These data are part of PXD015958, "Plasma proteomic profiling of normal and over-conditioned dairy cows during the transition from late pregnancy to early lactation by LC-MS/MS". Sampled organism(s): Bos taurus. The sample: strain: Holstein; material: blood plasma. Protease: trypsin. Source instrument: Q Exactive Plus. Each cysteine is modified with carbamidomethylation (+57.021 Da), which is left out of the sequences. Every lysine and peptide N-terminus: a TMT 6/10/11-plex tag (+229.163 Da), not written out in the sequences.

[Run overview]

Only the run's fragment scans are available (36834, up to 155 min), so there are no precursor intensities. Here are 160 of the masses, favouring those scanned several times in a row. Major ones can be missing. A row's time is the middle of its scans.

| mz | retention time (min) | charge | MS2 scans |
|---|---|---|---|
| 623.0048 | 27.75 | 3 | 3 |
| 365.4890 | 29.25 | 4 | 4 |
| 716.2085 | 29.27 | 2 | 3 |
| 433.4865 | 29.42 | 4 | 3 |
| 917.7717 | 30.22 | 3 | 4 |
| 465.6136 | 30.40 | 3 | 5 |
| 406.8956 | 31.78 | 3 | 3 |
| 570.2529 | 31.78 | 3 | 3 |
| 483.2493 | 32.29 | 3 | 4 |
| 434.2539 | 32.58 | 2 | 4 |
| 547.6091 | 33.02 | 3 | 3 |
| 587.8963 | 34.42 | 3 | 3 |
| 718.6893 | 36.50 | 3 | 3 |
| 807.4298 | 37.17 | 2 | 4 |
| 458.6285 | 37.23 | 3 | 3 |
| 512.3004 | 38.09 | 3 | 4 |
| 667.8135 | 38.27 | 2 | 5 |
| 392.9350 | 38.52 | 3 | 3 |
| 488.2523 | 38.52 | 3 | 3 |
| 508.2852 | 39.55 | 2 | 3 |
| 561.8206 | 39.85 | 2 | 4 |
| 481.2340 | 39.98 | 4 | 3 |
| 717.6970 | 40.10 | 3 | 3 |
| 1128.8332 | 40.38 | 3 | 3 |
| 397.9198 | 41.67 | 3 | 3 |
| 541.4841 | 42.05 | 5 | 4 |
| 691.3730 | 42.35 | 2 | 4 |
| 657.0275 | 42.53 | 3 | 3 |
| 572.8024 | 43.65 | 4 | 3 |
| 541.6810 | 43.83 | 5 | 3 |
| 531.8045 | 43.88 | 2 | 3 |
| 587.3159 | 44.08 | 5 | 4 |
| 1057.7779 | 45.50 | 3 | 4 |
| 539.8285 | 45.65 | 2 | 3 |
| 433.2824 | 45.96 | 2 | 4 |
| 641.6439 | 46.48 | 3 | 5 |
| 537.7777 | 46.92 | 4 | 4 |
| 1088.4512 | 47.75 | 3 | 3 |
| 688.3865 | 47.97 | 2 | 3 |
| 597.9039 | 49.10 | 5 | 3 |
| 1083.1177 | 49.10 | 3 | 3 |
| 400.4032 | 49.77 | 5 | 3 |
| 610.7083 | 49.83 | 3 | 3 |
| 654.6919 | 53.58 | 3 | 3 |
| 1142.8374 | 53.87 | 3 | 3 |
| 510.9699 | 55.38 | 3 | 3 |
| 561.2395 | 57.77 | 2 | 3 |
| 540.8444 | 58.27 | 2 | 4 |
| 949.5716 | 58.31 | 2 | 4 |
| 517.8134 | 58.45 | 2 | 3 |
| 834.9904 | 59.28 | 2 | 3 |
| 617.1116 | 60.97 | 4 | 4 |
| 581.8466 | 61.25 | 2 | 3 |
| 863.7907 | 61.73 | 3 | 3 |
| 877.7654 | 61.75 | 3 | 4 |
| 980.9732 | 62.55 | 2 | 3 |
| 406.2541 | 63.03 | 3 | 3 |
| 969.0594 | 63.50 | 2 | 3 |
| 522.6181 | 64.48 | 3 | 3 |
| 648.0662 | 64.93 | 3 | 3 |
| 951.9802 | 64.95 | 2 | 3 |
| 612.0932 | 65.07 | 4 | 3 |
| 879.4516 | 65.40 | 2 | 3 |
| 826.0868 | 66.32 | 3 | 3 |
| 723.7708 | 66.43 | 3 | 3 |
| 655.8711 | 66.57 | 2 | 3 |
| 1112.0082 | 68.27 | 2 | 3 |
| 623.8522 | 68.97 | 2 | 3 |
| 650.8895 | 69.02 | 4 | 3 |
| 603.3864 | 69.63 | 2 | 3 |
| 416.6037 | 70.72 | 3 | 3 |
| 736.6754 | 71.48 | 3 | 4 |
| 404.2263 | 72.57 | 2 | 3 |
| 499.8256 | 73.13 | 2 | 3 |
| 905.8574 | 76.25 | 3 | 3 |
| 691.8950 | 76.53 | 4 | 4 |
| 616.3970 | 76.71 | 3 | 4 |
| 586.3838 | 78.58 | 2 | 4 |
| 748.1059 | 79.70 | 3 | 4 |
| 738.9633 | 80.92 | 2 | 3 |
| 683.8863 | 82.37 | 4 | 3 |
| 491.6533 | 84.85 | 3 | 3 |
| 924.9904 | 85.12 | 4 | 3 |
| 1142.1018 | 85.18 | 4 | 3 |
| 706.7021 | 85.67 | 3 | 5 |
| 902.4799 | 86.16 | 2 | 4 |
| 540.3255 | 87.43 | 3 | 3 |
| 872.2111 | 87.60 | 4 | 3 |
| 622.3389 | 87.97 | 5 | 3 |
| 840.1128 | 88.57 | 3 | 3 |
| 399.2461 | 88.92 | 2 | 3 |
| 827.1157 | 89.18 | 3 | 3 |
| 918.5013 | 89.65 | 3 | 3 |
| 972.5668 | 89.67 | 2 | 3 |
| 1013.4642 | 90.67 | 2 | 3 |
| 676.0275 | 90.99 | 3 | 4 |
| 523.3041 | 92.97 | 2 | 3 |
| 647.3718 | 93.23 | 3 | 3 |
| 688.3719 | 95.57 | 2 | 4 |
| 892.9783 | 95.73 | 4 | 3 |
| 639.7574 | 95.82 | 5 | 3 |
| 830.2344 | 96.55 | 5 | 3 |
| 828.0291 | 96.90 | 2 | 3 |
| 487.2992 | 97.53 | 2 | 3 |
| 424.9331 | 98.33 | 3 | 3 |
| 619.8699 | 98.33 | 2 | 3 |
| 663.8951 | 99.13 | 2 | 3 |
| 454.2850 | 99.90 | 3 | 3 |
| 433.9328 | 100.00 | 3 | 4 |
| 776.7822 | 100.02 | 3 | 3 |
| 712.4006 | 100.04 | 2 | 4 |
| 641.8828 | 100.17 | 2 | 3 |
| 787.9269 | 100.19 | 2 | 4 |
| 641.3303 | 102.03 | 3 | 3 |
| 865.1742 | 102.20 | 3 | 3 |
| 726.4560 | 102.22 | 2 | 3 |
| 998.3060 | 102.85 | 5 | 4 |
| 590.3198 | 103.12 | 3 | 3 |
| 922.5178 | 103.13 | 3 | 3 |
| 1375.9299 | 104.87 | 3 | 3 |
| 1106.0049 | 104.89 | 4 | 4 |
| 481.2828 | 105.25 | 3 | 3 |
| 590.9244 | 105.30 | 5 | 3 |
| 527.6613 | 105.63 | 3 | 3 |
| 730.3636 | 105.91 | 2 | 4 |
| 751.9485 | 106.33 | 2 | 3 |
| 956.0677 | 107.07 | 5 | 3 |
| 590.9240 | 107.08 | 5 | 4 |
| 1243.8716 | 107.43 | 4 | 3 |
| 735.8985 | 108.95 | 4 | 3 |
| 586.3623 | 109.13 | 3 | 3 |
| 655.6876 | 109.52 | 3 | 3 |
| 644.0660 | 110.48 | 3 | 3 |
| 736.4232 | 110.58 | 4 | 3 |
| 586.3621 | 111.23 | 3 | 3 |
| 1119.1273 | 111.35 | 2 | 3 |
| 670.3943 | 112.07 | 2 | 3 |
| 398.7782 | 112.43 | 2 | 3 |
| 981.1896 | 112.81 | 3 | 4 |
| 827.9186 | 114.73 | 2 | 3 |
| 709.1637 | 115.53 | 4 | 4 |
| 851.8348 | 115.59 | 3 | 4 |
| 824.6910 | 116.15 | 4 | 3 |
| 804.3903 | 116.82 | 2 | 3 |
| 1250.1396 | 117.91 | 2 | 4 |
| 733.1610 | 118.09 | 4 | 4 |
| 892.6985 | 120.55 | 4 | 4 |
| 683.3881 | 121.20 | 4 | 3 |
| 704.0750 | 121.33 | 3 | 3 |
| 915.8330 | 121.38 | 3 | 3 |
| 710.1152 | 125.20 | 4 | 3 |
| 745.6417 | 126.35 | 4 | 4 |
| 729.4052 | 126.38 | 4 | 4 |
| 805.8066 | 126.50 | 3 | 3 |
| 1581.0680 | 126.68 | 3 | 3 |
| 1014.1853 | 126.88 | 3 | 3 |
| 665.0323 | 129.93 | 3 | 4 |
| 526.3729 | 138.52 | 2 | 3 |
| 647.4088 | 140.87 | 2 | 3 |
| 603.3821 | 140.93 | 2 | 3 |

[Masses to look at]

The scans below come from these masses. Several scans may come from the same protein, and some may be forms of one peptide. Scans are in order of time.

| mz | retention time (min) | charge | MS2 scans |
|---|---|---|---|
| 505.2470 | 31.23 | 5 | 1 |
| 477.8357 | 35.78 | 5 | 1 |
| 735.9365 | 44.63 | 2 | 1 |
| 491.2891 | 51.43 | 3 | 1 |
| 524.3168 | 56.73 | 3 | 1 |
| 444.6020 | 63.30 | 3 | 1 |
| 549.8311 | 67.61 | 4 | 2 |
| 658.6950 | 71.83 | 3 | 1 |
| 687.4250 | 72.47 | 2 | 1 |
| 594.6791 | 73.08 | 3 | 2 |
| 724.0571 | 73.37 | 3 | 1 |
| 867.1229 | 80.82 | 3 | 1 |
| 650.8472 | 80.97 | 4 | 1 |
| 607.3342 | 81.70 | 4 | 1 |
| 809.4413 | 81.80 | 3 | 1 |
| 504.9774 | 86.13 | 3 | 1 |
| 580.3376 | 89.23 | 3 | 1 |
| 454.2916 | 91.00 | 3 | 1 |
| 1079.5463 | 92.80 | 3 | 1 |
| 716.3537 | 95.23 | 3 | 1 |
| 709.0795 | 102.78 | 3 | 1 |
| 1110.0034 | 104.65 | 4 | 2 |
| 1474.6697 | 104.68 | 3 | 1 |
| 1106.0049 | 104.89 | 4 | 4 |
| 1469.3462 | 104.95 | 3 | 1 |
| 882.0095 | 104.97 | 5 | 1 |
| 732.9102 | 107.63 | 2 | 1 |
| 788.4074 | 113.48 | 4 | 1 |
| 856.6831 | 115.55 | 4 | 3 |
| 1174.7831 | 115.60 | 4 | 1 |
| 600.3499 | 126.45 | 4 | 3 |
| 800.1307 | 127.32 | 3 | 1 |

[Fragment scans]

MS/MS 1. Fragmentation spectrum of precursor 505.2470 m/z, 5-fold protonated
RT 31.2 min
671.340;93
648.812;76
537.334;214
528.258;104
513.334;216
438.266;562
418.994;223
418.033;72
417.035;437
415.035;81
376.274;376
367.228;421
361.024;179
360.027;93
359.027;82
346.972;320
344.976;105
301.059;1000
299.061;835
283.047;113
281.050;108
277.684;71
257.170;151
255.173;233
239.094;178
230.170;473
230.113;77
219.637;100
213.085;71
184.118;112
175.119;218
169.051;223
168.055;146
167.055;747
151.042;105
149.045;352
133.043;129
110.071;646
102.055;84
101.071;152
Peak labels: y1 +K = 376.274 | y2 +H = 513.334 | y2 2+ = 257.170 | y9 2+ = 648.812 | b1 +H = 367.228 | b1 2+ = 184.118 | b2 +A = 438.266 | b2 2+ = 219.637 | b3 +V = 537.334 | y7-NH3 2+ = 528.258 | immonium Q = 101.071 | immonium E = 102.055 | immonium H = 110.071 | immonium C(cam) = 133.043 | intact tag = 230.170
Proposed peptides:
1) HAVQETDDTSHQEAACHK (55%)

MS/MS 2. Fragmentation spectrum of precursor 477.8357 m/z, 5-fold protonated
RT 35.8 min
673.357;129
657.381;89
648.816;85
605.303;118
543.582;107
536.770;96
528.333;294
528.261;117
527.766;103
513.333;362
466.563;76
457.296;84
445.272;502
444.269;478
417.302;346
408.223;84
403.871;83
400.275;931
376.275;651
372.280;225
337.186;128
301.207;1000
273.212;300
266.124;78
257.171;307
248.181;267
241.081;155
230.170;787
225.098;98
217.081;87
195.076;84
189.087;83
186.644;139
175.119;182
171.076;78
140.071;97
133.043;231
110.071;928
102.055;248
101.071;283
Peak labels: y1 +K = 376.275 | y2 +H = 513.333 | y2 2+ = 257.171 | y3 +C = 673.357 | y3 2+ = 337.186 | y5 2+ +AA = 408.223 | y7 2+ +QE = 536.770 | y8 2+ +H = 605.303 | y8 3+ = 403.871 | y9 2+ +S = 648.816 | y10 3+ +T = 466.563 | b1 +A = 301.207 | b2 +V = 400.275 | b3 +Q = 528.333 | b4 +E = 657.381 | y7-H2O 2+ = 527.766 | y7-NH3 2+ = 528.261 | a1 = 273.212 | a2 = 372.280 | int(TS-H2O) = 171.076 | int(TS) = 189.087 | int(TD) = 217.081 | int(SH) = 225.098 | int(HQ) = 266.124 | immonium Q = 101.071 | immonium E = 102.055 | immonium H = 110.071 | immonium C(cam) = 133.043 | intact tag = 230.170
Proposed peptides:
1) AVQETDDTSHQEAACHK (99%)

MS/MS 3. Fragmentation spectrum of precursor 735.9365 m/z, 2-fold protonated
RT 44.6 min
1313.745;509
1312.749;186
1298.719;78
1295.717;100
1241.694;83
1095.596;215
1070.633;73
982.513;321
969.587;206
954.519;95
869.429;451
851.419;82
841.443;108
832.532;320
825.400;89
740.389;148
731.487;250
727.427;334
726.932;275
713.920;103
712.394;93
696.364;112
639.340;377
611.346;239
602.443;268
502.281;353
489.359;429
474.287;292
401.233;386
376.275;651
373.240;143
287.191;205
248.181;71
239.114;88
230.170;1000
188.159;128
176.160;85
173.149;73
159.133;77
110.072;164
Peak labels: y1 +K = 376.275 | y2 +L = 489.359 | y3 +I = 602.443 | y4 +E = 731.487 | y5 +T = 832.532 | y6 +H = 969.587 | y7 +T = 1070.633 | b1 +G = 287.191 | b2 +N = 401.233 | b3 +T = 502.281 | b4 +H = 639.340 | b5 +T = 740.389 | b6 +E = 869.429 | b7 +I = 982.513 | b8 +L = 1095.596 | b6-H2O = 851.419 | a2 = 373.240 | a3 = 474.287 | a4 = 611.346 | a5 = 712.394 | a7 = 954.519 | precursor-H2O 2+ = 726.932 | precursor-NH3 2+ = 727.427 | int(TH) = 239.114 | immonium H = 110.072 | intact tag = 230.170
Proposed peptides:
1) GNTHTEILK (99%)

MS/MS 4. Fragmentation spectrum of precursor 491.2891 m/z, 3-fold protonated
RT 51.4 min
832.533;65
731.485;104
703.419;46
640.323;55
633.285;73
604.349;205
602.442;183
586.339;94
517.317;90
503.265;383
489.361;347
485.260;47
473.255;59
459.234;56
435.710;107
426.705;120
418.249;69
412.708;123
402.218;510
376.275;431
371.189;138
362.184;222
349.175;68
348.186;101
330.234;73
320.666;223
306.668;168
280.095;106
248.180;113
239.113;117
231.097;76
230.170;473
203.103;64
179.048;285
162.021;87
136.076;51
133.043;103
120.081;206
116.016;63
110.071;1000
Relative to scan 3, this peptide measures about 0.99 Da heavier. Recurring here: that scan's y1, y2, y3, y4 and y5. Moved by the same mass: that scan's b2 to 402.218, b3 to 503.265, b4 to 640.323.
Peak labels: y1 +K = 376.275 | y2 +L = 489.361 | y3 +I = 602.442 | y4 +E = 731.485 | y5 +T = 832.533 | b2 +GN[Deamidated] = 402.218 | b3 +T = 503.265 | b4 +H = 640.323 | b4 2+ = 320.666 | b5 2+ +T = 371.189 | b6 2+ +E = 435.710 | b5-H2O 2+ = 362.184 | b6-H2O 2+ = 426.705 | int(TE-CO) = 203.103 | int(TE) = 231.097 | int(TH) = 239.113 | immonium H = 110.071 | intact tag = 230.170
Proposed peptides:
1) GN[Deamidated]THTEILK (98%)

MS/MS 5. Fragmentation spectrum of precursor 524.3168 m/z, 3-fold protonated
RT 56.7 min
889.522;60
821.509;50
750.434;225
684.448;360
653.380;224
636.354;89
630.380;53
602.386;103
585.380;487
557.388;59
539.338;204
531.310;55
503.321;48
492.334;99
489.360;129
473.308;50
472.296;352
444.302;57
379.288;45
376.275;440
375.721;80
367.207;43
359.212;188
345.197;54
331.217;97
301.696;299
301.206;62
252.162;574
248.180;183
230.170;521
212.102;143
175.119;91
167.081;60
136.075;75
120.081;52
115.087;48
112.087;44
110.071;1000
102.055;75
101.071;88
Peak labels: y1 +K = 376.275 | y2 +Y = 539.338 | y3 +N = 653.380 | y4 +P = 750.434 | y4 2+ = 375.721 | b1 +E = 359.212 | b2 +I = 472.296 | b3 +I = 585.380 | b4 +V = 684.448 | b5 +H = 821.509 | y3-NH3 = 636.354 | y4-NH3 2+ = 367.207 | a1 = 331.217 | a2 = 444.302 | a3 = 557.388 | int(PN) = 212.102 | immonium E = 102.055 | immonium H = 110.071 | immonium Y = 136.075 | intact tag = 230.170
Proposed peptides:
1) EIIVHPNYK (99%)

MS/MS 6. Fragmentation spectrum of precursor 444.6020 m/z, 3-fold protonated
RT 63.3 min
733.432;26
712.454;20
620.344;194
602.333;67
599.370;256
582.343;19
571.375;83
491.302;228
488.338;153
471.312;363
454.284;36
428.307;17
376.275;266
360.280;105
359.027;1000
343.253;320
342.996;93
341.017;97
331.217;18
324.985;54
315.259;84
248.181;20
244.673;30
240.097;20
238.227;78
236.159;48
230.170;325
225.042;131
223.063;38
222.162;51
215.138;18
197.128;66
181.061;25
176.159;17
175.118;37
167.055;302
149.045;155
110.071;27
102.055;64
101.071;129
Peak labels: y1 +K = 376.275 | y2 +D = 491.302 | y3 +E = 620.344 | y4 +L = 733.432 | b1 +L = 343.253 | b2 +Q = 471.312 | b3 +Q = 599.370 | b4 +L = 712.454 | y3-H2O = 602.333 | b2-NH3 = 454.284 | b3-NH3 = 582.343 | a1 = 315.259 | a3 = 571.375 | immonium Q = 101.071 | immonium E = 102.055 | intact tag = 230.170
Proposed peptides:
1) LQQLEDK (99%)

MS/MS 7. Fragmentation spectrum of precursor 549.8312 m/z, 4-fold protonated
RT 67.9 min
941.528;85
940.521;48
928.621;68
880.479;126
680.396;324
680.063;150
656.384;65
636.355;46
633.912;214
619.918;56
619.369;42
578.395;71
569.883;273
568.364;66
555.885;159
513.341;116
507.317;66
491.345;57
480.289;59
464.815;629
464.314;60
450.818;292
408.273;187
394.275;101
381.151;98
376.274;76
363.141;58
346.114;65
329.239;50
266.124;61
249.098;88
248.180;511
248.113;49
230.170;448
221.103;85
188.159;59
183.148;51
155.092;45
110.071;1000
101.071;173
Peak labels: y1 +K = 376.274 | y2 +M = 507.317 | y3 +E = 636.355 | y5 +PF = 880.479 | y6 2+ +K = 619.369 | b4 2+ = 480.289 | intact tag = 230.170
Proposed peptides:
1) GKWEKPFEMK (90%)

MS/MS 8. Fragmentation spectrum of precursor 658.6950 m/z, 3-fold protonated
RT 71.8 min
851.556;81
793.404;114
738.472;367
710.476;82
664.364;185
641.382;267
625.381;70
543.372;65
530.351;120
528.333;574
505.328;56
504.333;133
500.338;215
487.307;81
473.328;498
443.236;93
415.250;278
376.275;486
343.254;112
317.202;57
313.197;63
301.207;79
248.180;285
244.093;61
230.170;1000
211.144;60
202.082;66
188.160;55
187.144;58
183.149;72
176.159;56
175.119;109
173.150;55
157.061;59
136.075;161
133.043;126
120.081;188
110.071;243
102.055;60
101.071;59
Peak labels: y1 +K = 376.275 | y2 +Q = 504.333 | y3 +C = 664.364 | y4 +E = 793.404 | b1 +A = 301.207 | b2 +N = 415.250 | b3 +I = 528.333 | b4 +P = 625.381 | b5 +L = 738.472 | b6 +I = 851.556 | y2-NH3 = 487.307 | a3 = 500.338 | a5 = 710.476 | immonium Q = 101.071 | immonium E = 102.055 | immonium C(cam) = 133.043 | intact tag = 230.170
Proposed peptides:
1) ANIPLISNEECQK (99%)

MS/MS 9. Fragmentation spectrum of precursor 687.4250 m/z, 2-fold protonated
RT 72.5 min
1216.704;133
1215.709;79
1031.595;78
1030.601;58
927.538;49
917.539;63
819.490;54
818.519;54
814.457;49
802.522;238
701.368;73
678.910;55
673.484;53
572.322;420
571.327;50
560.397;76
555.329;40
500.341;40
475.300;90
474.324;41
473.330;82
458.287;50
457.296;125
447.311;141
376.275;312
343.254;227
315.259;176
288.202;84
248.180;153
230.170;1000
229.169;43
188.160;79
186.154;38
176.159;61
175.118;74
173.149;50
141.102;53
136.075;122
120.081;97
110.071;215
Peak labels: y1 +K = 376.275 | y2 +A = 447.311 | y3 +L = 560.397 | y4 +L = 673.484 | y5 +E = 802.522 | y6 +N[Deamidated] = 917.539 | y7 +N = 1031.595 | b1 +L = 343.254 | b2 +N = 457.296 | b3 +N[Deamidated] = 572.322 | b4 +E = 701.368 | b5 +L = 814.457 | b6 +L = 927.538 | a1 = 315.259 | precursor-NH3 2+ = 678.910 | intact tag = 230.170
Proposed peptides:
1) LNN[Deamidated]ELLAK (99%)

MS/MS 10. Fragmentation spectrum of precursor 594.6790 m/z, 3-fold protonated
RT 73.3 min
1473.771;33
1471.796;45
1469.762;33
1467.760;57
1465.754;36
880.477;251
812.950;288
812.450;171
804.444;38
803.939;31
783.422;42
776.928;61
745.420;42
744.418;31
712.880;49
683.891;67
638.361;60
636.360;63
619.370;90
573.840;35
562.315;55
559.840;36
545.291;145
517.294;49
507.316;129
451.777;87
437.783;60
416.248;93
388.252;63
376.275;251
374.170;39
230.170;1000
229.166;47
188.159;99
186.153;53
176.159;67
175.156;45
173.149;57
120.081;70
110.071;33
Against scan 7, the neutral mass is about 414.28 Da lighter. Recurring here: that scan's y1, y2, y3, y5 and y6 2+.
Peak labels: y1 +K = 376.275 | y2 +M = 507.316 | y3 +E = 636.360 | y4 +F = 783.422 | y5 +P = 880.477 | y6 2+ +K = 619.370 | y7 2+ +E = 683.891 | b1 +W = 416.248 | b2 +E = 545.291 | b3 2+ +K = 451.777 | b5 2+ +PF = 573.840 | b6 2+ +E = 638.361 | a1 = 388.252 | a2 = 517.294 | int(PFE) = 374.170 | immonium F = 120.081 | intact tag = 230.170
Proposed peptides:
1) WEKPFEMK (99%)

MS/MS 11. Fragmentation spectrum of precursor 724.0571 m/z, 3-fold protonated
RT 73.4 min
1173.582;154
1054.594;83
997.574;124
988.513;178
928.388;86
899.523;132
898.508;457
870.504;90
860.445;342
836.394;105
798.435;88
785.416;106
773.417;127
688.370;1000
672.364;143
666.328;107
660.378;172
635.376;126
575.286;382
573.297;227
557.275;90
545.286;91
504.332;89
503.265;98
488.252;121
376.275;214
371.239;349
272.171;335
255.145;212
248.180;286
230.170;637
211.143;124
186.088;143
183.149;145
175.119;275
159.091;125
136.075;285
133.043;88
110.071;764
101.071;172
Peak labels: y1 +R = 175.119 | y2 +P = 272.171 | y3 +V = 371.239 | y5 +SD = 573.297 | y6 +V = 672.364 | y7 +T = 773.417 | y8 +S = 860.445 | y11 +GQQ = 1173.582 | y15 2+ = 798.435 | b2 +EE = 488.252 | b3 +S = 575.286 | b4 +L = 688.370 | b5 +P = 785.416 | b6 +L = 898.508 | b7 +V = 997.574 | b8 +G = 1054.594 | y2-NH3 = 255.145 | b3-H2O = 557.275 | a4 = 660.378 | int(LP-CO) = 183.149 | int(GQ) = 186.088 | int(LP) = 211.143 | immonium Q = 101.071 | intact tag = 230.170
Proposed peptides:
1) EESLPLVGQQSTVSDVPR (99%)

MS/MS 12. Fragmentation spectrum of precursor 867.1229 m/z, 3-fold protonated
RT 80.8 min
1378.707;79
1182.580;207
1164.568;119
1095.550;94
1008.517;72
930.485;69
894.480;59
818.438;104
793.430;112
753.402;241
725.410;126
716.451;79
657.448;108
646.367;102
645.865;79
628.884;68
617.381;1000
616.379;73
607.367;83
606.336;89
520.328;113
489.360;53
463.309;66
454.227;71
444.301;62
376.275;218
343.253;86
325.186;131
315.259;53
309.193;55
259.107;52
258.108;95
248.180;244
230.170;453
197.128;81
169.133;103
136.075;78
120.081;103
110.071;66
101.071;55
Peak labels: y1 +K = 376.275 | y2 +S = 463.309 | y3 +G = 520.328 | y4 +P = 617.381 | y4 2+ = 309.193 | y5 +V = 716.451 | b1 +I = 343.253 | b2 +T = 444.301 | b3 +Y = 607.367 | b5 +GE = 793.430 | b6 +T = 894.480 | b8 +GG = 1008.517 | b9 +S = 1095.550 | b10 +S = 1182.580 | b12 +PV = 1378.707 | b4-H2O = 646.367 | b10-H2O = 1164.568 | a1 = 315.259 | int(PV-CO) = 169.133 | int(PV) = 197.128 | int(QE) = 258.108 | int(PVQ) = 325.186 | int(PVQE) = 454.227 | immonium Q = 101.071 | immonium F = 120.081 | immonium Y = 136.075 | intact tag = 230.170
Proposed peptides:
1) ITYGETGGSSPVQEFTVPGSK (99%)

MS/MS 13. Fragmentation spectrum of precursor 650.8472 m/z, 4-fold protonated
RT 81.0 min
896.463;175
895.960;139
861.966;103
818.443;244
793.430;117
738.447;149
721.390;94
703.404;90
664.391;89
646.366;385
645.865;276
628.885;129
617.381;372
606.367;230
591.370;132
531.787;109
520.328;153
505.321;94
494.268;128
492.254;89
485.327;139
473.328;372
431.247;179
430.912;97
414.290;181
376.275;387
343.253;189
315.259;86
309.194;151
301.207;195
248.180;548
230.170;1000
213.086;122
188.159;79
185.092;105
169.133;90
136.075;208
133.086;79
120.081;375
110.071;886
Peak labels: y1 +K = 376.275 | y3 +GS = 520.328 | y4 +P = 617.381 | y4 2+ = 309.194 | b1 +I = 343.253 | b4 +TYG = 664.391 | b5 +E = 793.430 | a1 = 315.259 | immonium F = 120.081 | immonium Y = 136.075 | intact tag = 230.170
Proposed peptides:
1) ITYGETGGSSPVQEFTVPGSK selected as M+1 (90%)

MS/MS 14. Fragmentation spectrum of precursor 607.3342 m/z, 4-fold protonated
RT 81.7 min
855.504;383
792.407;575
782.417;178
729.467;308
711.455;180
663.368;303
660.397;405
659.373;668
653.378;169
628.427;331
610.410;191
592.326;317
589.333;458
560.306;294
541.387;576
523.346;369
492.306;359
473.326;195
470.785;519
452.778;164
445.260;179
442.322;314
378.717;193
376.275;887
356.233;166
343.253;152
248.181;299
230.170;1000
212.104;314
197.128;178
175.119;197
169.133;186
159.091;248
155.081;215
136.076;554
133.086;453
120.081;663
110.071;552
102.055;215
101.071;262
Peak labels: y1 +K = 376.275 | y2 +F = 523.346 | y3 +H = 660.397 | y8 2+ = 589.333 | b2 +NT = 445.260 | b3 +F = 592.326 | b4 +A = 663.368 | b5 +E = 792.407 | immonium E = 102.055 | immonium H = 110.071 | immonium F = 120.081 | immonium Y = 136.076 | intact tag = 230.170
Proposed peptides:
1) NTFAEVTGLSPGVTYHFK (90%)

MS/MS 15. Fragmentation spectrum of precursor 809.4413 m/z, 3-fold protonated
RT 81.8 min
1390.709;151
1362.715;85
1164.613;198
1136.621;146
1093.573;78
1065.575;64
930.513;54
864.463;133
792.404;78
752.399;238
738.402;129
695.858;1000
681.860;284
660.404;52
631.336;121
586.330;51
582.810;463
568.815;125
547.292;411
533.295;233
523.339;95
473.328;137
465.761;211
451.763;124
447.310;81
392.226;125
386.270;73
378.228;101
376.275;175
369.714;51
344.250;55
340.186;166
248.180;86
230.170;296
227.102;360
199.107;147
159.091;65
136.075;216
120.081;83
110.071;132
Same neutral mass as scan 14, in a different charge state and at about the same time. Shared peaks include scan 14's b5, y1, y2 and y3.
Peak labels: y1 +K = 376.275 | y2 +F = 523.339 | y3 +H = 660.404 | b5 = 792.404 | immonium H = 110.071 | immonium F = 120.081 | immonium Y = 136.075 | intact tag = 230.170
Proposed peptides:
1) NTFAEVTGLSPGVTYHFK (60%)

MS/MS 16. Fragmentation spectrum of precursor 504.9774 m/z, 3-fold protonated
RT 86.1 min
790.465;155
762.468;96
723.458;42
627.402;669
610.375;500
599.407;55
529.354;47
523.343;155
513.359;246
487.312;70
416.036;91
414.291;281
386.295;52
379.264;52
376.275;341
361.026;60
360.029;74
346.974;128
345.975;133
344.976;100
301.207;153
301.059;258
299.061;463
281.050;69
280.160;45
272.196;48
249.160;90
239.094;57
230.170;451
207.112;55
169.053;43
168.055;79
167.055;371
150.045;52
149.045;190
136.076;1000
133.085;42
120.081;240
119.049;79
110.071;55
Peak labels: y1 +K = 376.275 | y2 +F = 523.343 | y3 +S = 610.375 | y4 +I = 723.458 | b1 +A = 301.207 | b2 +L = 414.291 | b3 +V = 513.359 | b4 +N = 627.402 | b5 +Y = 790.465 | a2 = 386.295 | a4 = 599.407 | a5 = 762.468 | immonium F = 120.081 | immonium Y = 136.076 | intact tag = 230.170
Proposed peptides:
1) ALVNYISFK (99%)

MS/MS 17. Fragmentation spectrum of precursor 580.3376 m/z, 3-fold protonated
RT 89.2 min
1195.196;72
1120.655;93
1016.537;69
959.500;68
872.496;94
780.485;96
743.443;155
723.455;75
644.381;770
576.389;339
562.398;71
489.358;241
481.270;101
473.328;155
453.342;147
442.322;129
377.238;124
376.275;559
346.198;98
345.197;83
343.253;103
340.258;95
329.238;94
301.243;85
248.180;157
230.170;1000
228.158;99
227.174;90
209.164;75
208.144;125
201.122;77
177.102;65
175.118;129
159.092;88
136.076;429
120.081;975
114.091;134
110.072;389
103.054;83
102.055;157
Peak labels: y1 +K = 376.275 | y2 +L = 489.358 | y3 +S = 576.389 | y4 +F = 723.455 | y5 +G = 780.485 | b1 +V = 329.238 | b2 +L = 442.322 | b4 +SD = 644.381 | b5 +V = 743.443 | b6 +E = 872.496 | b8 +SG = 1016.537 | a1 = 301.243 | int(LS) = 201.122 | immonium E = 102.055 | immonium F = 120.081 | intact tag = 230.170
Proposed peptides:
1) VLSDVESGFSLK (99%)

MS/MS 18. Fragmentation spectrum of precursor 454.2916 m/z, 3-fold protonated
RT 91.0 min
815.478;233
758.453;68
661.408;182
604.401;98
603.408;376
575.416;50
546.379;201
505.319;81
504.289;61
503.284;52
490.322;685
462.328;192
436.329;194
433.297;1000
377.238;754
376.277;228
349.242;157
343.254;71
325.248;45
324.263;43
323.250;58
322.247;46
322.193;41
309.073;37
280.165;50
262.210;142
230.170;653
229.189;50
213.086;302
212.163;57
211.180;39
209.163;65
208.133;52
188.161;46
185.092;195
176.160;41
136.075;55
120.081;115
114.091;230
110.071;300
Peak labels: y1 +K = 376.277 | y2 +G = 433.297 | y3 +L = 546.379 | y4 +D = 661.408 | y5 +P = 758.453 | b1 +F = 377.238 | b2 +I = 490.322 | b3 +L = 603.408 | b5 +PD = 815.478 | a1 = 349.242 | a2 = 462.328 | a3 = 575.416 | int(PD-CO) = 185.092 | int(PD) = 213.086 | immonium F = 120.081 | intact tag = 230.170
Proposed peptides:
1) FILPDLGK (99%)

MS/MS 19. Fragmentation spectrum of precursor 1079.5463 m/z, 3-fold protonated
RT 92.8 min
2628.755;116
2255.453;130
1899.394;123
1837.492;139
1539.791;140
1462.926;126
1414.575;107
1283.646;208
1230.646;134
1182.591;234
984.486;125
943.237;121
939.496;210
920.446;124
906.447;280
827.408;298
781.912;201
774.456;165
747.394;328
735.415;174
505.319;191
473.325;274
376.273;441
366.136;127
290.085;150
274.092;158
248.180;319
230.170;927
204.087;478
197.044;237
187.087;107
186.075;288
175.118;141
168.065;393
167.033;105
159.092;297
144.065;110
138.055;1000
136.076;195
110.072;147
Peak labels: y1 +K = 376.273 | y2 +E = 505.319 | y4 +TE = 735.415 | y6 +GF = 939.496 | y8 +GW = 1182.591 | y9 +T = 1283.646 | b9 2+ = 747.394 | b10 2+ +C = 827.408 | b11 2+ +W = 920.446 | immonium Y = 136.076 | immonium W = 159.092 | intact tag = 230.170
Proposed peptides:
1) DDTKPVYTDCWITGWGFTEEK selected as M+1 (90%)

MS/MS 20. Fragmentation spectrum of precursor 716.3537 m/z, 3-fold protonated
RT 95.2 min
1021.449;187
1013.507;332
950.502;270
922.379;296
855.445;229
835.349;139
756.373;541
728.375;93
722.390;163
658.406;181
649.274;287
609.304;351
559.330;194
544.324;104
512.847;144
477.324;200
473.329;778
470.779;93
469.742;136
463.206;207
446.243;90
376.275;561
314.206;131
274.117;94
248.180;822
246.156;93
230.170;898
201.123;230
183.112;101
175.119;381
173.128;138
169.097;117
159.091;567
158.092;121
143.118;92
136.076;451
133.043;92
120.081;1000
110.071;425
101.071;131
Peak labels: y1 +R = 175.119 | y2 +A = 246.156 | y4 +GC = 463.206 | y6 +GE = 649.274 | y7 +W = 835.349 | y8 +S = 922.379 | y9 +V = 1021.449 | b2 +DT = 446.243 | b3 +Y = 609.304 | b4 +F = 756.373 | b5 +V = 855.445 | b7 +TG = 1013.507 | y1-NH3 = 158.092 | a4 = 728.375 | int(VT-CO) = 173.128 | int(VT-H2O) = 183.112 | int(VT) = 201.123 | int(SW) = 274.117 | immonium F = 120.081 | immonium C(cam) = 133.043 | immonium Y = 136.076 | immonium W = 159.091 | intact tag = 230.170
Proposed peptides:
1) DTYFVTGIVSWGEGCAR (99%)

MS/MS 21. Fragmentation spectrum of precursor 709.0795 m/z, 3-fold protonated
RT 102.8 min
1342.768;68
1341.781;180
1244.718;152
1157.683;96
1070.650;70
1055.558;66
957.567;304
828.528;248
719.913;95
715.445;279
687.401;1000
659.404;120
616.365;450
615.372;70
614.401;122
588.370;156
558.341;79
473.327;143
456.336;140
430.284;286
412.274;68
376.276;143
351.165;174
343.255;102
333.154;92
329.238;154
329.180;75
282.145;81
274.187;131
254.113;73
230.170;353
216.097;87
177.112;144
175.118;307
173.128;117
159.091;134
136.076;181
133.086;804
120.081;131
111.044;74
Peak labels: y1 +R = 175.118 | y2 +V = 274.187 | y5 +NLL = 614.401 | y6 +T = 715.445 | y7 +L = 828.528 | y8 +E = 957.567 | y9 +I = 1070.650 | y10 +S = 1157.683 | y11 +S = 1244.718 | y12 +P = 1341.781 | y13 2+ +P = 719.913 | b1 +V = 329.238 | b2 +T = 430.284 | b3 +W = 616.365 | b4 +A = 687.401 | b8 = 1055.558 | b2-H2O = 412.274 | a3 = 588.370 | a4 = 659.404 | int(TN) = 216.097 | int(PPS) = 282.145 | int(LTN) = 329.180 | immonium W = 159.091 | intact tag = 230.170
Proposed peptides:
1) VTWAPPSSIELTNLLVR (99%)

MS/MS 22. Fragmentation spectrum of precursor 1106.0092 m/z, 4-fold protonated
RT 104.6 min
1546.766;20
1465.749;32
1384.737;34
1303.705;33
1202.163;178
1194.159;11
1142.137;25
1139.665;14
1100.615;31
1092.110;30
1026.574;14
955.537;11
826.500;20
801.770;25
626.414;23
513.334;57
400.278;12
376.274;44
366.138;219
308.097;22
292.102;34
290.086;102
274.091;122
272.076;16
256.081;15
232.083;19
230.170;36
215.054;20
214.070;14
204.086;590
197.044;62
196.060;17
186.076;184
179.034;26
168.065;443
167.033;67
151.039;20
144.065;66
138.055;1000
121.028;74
Peak labels: y1 +K = 376.274 | y2 +H = 513.334 | y3 +I = 626.414 | y5 +AE = 826.500 | y6 +E = 955.537 | y7 +A = 1026.574 | y8 +L = 1139.665 | b2 +GL = 400.278 | HexNAc fragment = 138.055 | HexNAc fragment = 144.065 | HexNAc-2H2O = 168.065 | HexNAc-H2O = 186.076 | HexNAc = 204.086 | NeuAc-H2O = 274.091 | NeuGc-H2O = 290.086 | NeuAc = 292.102 | NeuGc = 308.097 | HexHexNAc = 366.138 | Y1 3+ = 801.770 | Y0 2+ = 1100.615 | Y1 2+ = 1202.163 | Y2 2+ = 1303.705 | Y3 2+ = 1384.737 | Y4 2+ = 1465.749 | Y5 2+ = 1546.766 | intact tag = 230.170
Proposed peptides:
1) GLGFN[Glycan:HexNAc4Hex5NeuAc1NeuGc1]LTELAEAEIHK (90%)

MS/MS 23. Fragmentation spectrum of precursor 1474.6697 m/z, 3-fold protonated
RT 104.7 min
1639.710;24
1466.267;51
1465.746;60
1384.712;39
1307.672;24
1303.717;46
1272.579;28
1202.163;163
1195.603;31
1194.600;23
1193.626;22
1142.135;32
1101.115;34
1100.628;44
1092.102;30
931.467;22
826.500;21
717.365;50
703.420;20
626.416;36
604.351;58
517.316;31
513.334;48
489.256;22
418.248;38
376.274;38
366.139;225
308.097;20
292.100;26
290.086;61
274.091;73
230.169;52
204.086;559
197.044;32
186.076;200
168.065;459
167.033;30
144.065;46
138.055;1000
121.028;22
Peak labels: y1 +K = 376.274 | y2 +H = 513.334 | y3 +I = 626.416 | y5 +AE = 826.500 | HexNAc fragment = 138.055 | HexNAc fragment = 144.065 | HexNAc-2H2O = 168.065 | HexNAc-H2O = 186.076 | HexNAc = 204.086 | NeuAc-H2O = 274.091 | NeuGc-H2O = 290.086 | NeuAc = 292.100 | NeuGc = 308.097 | HexHexNAc = 366.139 | Y0 2+ = 1100.628 | Y1 2+ = 1202.163 | Y2 2+ = 1303.717 | Y3 2+ = 1384.712 | Y4 2+ = 1465.746 | intact tag = 230.169
Proposed peptides:
1) GLGFN[Glycan:HexNAc4Hex5NeuAc1NeuGc1]LTELAEAEIHK selected as M+1 (90%)

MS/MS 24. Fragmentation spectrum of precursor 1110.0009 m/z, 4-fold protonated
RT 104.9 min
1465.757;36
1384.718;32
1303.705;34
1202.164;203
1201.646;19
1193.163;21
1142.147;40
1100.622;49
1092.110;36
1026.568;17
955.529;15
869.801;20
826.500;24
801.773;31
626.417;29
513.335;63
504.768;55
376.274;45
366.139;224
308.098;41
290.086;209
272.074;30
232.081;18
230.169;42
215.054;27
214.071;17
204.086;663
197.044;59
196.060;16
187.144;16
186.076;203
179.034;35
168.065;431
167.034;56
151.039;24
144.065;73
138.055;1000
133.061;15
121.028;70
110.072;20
Peak labels: y1 +K = 376.274 | y2 +H = 513.335 | y3 +I = 626.417 | y5 +AE = 826.500 | y6 +E = 955.529 | y7 +A = 1026.568 | HexNAc fragment = 138.055 | HexNAc fragment = 144.065 | HexNAc-2H2O = 168.065 | HexNAc-H2O = 186.076 | HexNAc = 204.086 | NeuGc-H2O = 290.086 | NeuGc = 308.098 | HexHexNAc = 366.139 | Y1 3+ = 801.773 | Y0 2+ = 1100.622 | Y1 2+ = 1202.164 | Y2 2+ = 1303.705 | Y3 2+ = 1384.718 | Y4 2+ = 1465.757 | immonium H = 110.072 | intact tag = 230.169
Proposed peptides:
1) GLGFN[Glycan:HexNAc4Hex5NeuGc2]LTELAEAEIHK (90%)

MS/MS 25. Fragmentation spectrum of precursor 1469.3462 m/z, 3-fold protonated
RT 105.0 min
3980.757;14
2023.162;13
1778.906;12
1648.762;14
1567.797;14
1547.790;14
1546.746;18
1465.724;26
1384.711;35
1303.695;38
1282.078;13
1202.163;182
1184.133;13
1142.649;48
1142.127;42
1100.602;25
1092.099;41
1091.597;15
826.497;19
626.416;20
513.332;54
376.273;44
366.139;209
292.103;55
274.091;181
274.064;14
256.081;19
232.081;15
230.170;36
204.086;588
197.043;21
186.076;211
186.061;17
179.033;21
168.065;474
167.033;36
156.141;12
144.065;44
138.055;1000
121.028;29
Peak labels: y1 +K = 376.273 | y2 +H = 513.332 | y3 +I = 626.416 | y5 +AE = 826.497 | HexNAc fragment = 138.055 | HexNAc fragment = 144.065 | HexNAc-2H2O = 168.065 | HexNAc-H2O = 186.076 | HexNAc = 204.086 | NeuAc-H2O = 274.091 | NeuAc = 292.103 | HexHexNAc = 366.139 | Y0 2+ = 1100.602 | Y1 2+ = 1202.163 | Y2 2+ = 1303.695 | Y3 2+ = 1384.711 | intact tag = 230.170
Proposed peptides:
1) GLGFN[Glycan:HexNAc4Hex5NeuAc2]LTELAEAEIHK selected as M+1 (90%)

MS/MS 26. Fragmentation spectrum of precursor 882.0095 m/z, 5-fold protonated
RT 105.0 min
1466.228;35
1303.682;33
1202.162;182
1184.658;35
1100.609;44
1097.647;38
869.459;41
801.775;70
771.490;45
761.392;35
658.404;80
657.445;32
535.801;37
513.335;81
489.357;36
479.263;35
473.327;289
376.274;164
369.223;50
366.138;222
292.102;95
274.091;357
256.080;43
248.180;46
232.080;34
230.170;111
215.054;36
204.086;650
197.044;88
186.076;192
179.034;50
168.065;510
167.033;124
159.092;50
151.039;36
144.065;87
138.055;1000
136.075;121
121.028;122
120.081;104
Peak labels: no assignments
Proposed peptides: unassigned

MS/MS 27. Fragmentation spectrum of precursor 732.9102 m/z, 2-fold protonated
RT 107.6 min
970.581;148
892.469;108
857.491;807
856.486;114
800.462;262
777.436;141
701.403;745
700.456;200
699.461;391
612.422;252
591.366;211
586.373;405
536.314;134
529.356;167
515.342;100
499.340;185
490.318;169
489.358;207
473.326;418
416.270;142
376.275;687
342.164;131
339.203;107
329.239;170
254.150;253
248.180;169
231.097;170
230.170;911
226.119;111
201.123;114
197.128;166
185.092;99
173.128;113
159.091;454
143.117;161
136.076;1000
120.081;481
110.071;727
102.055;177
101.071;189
Peak labels: b2 +SV = 416.270 | b3 +L = 529.356 | b4 +G = 586.373 | b5 +D = 701.403 | b6 +V = 800.462 | b7 +G = 857.491 | b8 +I = 970.581 | immonium E = 102.055 | immonium F = 120.081 | intact tag = 230.170
Proposed peptides:
1) SVLGDVGITEVF (98%)

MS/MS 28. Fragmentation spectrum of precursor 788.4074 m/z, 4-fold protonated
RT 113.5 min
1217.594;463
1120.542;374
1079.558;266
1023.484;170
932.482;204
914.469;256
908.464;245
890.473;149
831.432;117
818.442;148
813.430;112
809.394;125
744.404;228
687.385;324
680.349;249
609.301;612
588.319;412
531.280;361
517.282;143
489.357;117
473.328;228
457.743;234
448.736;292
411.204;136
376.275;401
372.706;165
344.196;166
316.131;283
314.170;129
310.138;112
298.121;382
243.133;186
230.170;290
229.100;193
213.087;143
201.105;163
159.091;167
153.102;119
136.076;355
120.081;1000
Peak labels: y5 = 680.349 | y6 +E = 809.394 | y7 +V = 908.464 | y8 +D = 1023.484 | y9 +P = 1120.542 | y10 +P = 1217.594 | y10 2+ = 609.301 | b3 +GTE = 517.282 | b4 +A = 588.319 | b5 +V = 687.385 | b6 +G = 744.404 | b7 +S = 831.432 | b8 +T = 932.482 | b9 +F = 1079.558 | b7-H2O = 813.430 | b8-H2O = 914.469 | int(PM-CO) = 201.105 | int(PD) = 213.087 | int(PM) = 229.100 | int(LE) = 243.133 | int(PMS-H2O) = 298.121 | int(PPD) = 310.138 | int(LEA) = 314.170 | int(PMS) = 316.131 | immonium F = 120.081 | intact tag = 230.170
Proposed peptides:
1) GTEAVGSTFLEAIPMSLPPDVEFNRPF (99%)

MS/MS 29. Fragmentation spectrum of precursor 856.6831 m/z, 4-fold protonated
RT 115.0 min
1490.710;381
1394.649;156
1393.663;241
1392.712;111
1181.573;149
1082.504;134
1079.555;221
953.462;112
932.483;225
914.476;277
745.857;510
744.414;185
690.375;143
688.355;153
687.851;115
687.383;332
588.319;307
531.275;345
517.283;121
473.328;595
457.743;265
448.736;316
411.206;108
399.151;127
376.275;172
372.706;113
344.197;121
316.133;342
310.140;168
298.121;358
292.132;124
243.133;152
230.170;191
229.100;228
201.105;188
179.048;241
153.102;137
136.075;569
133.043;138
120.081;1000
Relative to scan 28, this peptide measures about 273.10 Da heavier. Recurring here: scan 28's b3, b4, b5, b6, b8 and b9. Moved by the same mass: that scan's y5 to 953.462 (y7 here), y6 to 1082.504 (y8 here), y7 to 1181.573 (y9 here), y9 to 1393.663 (y11 here), y10 to 1490.710 (y12 here).
Peak labels: y1 +C = 179.048 | y2 +L = 292.132 | y7 = 953.462 | y8 +E = 1082.504 | y9 +V = 1181.573 | y11 +PD = 1393.663 | y12 +P = 1490.710 | y12 2+ = 745.857 | b3 +GTE = 517.283 | b4 +A = 588.319 | b5 +V = 687.383 | b6 +G = 744.414 | b8 +ST = 932.483 | b9 +F = 1079.555 | b12 +LEA = 1392.712 | b8-H2O = 914.476 | int(PM-CO) = 201.105 | int(PM) = 229.100 | int(LE) = 243.133 | int(PMS-H2O) = 298.121 | int(PPD) = 310.140 | int(PMS) = 316.133 | immonium F = 120.081 | immonium C(cam) = 133.043 | intact tag = 230.170
Proposed peptides:
1) GTEAVGSTFLEAIPMSLPPDVEFNRPFLC (99%)

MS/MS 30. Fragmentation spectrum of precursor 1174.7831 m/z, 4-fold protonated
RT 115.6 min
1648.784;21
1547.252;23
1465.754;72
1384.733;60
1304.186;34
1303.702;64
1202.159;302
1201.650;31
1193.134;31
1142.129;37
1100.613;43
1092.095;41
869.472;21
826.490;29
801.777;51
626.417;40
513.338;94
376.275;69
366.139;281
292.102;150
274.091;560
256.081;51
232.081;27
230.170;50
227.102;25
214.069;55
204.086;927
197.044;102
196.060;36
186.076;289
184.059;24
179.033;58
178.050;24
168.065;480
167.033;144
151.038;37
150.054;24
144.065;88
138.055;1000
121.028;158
Peak labels: y1 +K = 376.275 | y2 +H = 513.338 | y3 +I = 626.417 | y5 +AE = 826.490 | HexNAc fragment = 138.055 | HexNAc fragment = 144.065 | HexNAc-2H2O = 168.065 | HexNAc-H2O = 186.076 | HexNAc = 204.086 | NeuAc-H2O = 274.091 | NeuAc = 292.102 | HexHexNAc = 366.139 | Y1 3+ = 801.777 | Y2 3+ = 869.472 | Y0 2+ = 1100.613 | Y1 2+ = 1202.159 | Y2 2+ = 1303.702 | Y3 2+ = 1384.733 | Y4 2+ = 1465.754 | intact tag = 230.170
Proposed peptides:
1) GLGFN[Glycan:HexNAc4Hex5NeuAc3]LTELAEAEIHK (90%)

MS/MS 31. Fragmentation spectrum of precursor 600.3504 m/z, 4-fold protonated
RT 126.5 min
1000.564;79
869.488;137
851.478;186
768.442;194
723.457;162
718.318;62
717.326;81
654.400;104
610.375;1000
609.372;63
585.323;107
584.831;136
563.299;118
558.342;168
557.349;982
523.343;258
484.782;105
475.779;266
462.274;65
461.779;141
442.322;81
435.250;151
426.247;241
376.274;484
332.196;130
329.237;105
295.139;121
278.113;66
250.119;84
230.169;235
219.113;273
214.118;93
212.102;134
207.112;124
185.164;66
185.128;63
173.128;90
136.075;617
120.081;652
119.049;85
Relative to scan 16, this peptide measures about 885.46 Da heavier. Recurring here: that scan's y1, y2, y3 and y4.
Peak labels: y1 +K = 376.274 | y2 +F = 523.343 | y3 +S = 610.375 | y4 +I = 723.457 | y6 +NY = 1000.564 | b1 +V = 329.237 | b2 +L = 442.322 | b3 +D = 557.349 | b4 +P = 654.400 | b5 +N = 768.442 | b6 +T = 869.488 | y5-NH3 2+ = 435.250 | b6-H2O = 851.478 | int(AL) = 185.128 | int(PN) = 212.102 | int(VN) = 214.118 | int(FA) = 219.113 | int(NY-CO) = 250.119 | int(NY) = 278.113 | int(FAL) = 332.196 | immonium F = 120.081 | immonium Y = 136.075 | intact tag = 230.169
Proposed peptides:
1) VLDPNTVFALVNYISFK (99%)

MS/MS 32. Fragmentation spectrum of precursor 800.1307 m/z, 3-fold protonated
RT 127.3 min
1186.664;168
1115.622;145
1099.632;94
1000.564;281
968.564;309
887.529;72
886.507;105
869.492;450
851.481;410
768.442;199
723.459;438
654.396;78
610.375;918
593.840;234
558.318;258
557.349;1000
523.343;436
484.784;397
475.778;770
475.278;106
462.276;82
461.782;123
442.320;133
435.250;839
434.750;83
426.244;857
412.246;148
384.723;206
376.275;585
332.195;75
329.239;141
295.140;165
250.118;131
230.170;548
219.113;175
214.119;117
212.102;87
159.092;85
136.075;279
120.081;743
Same neutral mass as scan 31, in a different charge state. The peaks in common include scan 31's b4, b5, b6, y1, y2, y3, y4 and y6.
Peak labels: y1 +K = 376.275 | y2 +F = 523.343 | y3 +S = 610.375 | y4 +I = 723.459 | y6 +NY = 1000.564 | y7 +V = 1099.632 | b1 +V = 329.239 | b2 +L = 442.320 | b3 +D = 557.349 | b4 +P = 654.396 | b5 +N = 768.442 | b6 +T = 869.492 | b7 +V = 968.564 | b8 +F = 1115.622 | b9 +A = 1186.664 | y5-NH3 2+ = 435.250 | b6-H2O = 851.481 | int(PN) = 212.102 | int(VN) = 214.119 | int(FA) = 219.113 | int(FAL) = 332.195 | immonium F = 120.081 | immonium Y = 136.075 | intact tag = 230.170
Proposed peptides:
1) VLDPNTVFALVNYISFK (99%)

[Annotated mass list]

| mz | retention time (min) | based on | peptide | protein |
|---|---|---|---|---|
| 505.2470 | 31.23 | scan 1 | HAVQETDDTSHQEAACHK (uncertain) | SERPINA1, if the peptide is right |
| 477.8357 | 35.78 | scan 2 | AVQETDDTSHQEAACHK | SERPINA1 |
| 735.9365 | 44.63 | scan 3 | GNTHTEILK | SERPINA1 |
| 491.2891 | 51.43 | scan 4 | GN[Deamidated]THTEILK | SERPINA1 |
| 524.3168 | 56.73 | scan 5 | EIIVHPNYK | KLKB1 |
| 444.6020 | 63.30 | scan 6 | LQQLEDK | SERPINA1 |
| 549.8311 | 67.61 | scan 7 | GKWEKPFEMK | SERPINA1 |
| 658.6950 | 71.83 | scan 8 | ANIPLISNEECQK | KLKB1 |
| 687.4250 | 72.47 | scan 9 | LNN[Deamidated]ELLAK | SERPINA1 |
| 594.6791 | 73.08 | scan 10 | WEKPFEMK | SERPINA1 |
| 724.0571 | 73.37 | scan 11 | EESLPLVGQQSTVSDVPR | FN1 |
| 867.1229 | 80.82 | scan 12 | ITYGETGGSSPVQEFTVPGSK | FN1 |
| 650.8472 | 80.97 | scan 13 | ITYGETGGSSPVQEFTVPGSK selected as M+1 | FN1 |
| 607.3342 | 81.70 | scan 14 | NTFAEVTGLSPGVTYHFK | FN1 |
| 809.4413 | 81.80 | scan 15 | NTFAEVTGLSPGVTYHFK (uncertain) | FN1, if the peptide is right |
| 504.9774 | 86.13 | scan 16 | ALVNYISFK | SERPINA1 |
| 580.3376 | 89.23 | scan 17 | VLSDVESGFSLK | KLKB1 |
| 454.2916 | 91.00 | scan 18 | FILPDLGK | SERPINA1 |
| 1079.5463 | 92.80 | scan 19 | DDTKPVYTDCWITGWGFTEEK selected as M+1 | KLKB1 |
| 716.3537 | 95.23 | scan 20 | DTYFVTGIVSWGEGCAR | F10 |
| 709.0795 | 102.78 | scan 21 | VTWAPPSSIELTNLLVR | FN1 |
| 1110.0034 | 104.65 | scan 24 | GLGFN[Glycan:HexNAc4Hex5NeuGc2]LTELAEAEIHK | SERPINA1 |
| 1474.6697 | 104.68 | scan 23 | GLGFN[Glycan:HexNAc4Hex5NeuAc1NeuGc1]LTELAEAEIHK selected as M+1 | SERPINA1 |
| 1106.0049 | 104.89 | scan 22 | GLGFN[Glycan:HexNAc4Hex5NeuAc1NeuGc1]LTELAEAEIHK | SERPINA1 |
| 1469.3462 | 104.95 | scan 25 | GLGFN[Glycan:HexNAc4Hex5NeuAc2]LTELAEAEIHK selected as M+1 | SERPINA1 |
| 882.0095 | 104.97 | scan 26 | unlabelled | - |
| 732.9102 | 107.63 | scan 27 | SVLGDVGITEVF | SERPINA1 |
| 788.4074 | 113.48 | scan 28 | GTEAVGSTFLEAIPMSLPPDVEFNRPF | SERPINA1 |
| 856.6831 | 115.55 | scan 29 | GTEAVGSTFLEAIPMSLPPDVEFNRPFLC | SERPINA1 |
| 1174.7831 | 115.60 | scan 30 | GLGFN[Glycan:HexNAc4Hex5NeuAc3]LTELAEAEIHK | SERPINA1 |
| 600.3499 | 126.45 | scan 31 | VLDPNTVFALVNYISFK | SERPINA1 |
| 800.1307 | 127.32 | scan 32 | VLDPNTVFALVNYISFK | SERPINA1 |

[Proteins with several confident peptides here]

- Scans 2, 3, 4, 6, 7, 9, 10, 16, 18, 22, 23, 24, 25, 27, 28, 29, 30, 31 and 32: 13 peptides of Alpha-1-antiproteinase (SERPINA1, P34955). These scans cover residues 31-47, 92-116, 197-223, 274-296, 323-334 and 366-394 of its 416 residues. Scan 1 may belong here too.
- Scans 5, 8, 17 and 19: 4 peptides of Plasma kallikrein (KLKB1, Q2KJ63). These scans cover residues 181-192, 469-477, 509-529 and 539-551 of its 636 residues.
- Scans 11, 12, 13, 14 and 21: 4 peptides of Fibronectin (FN1, P07589). These scans cover residues 960-977, 1377-1393, 1527-1544 and 1572-1592 of its 2478 residues. Scan 15 may belong here too.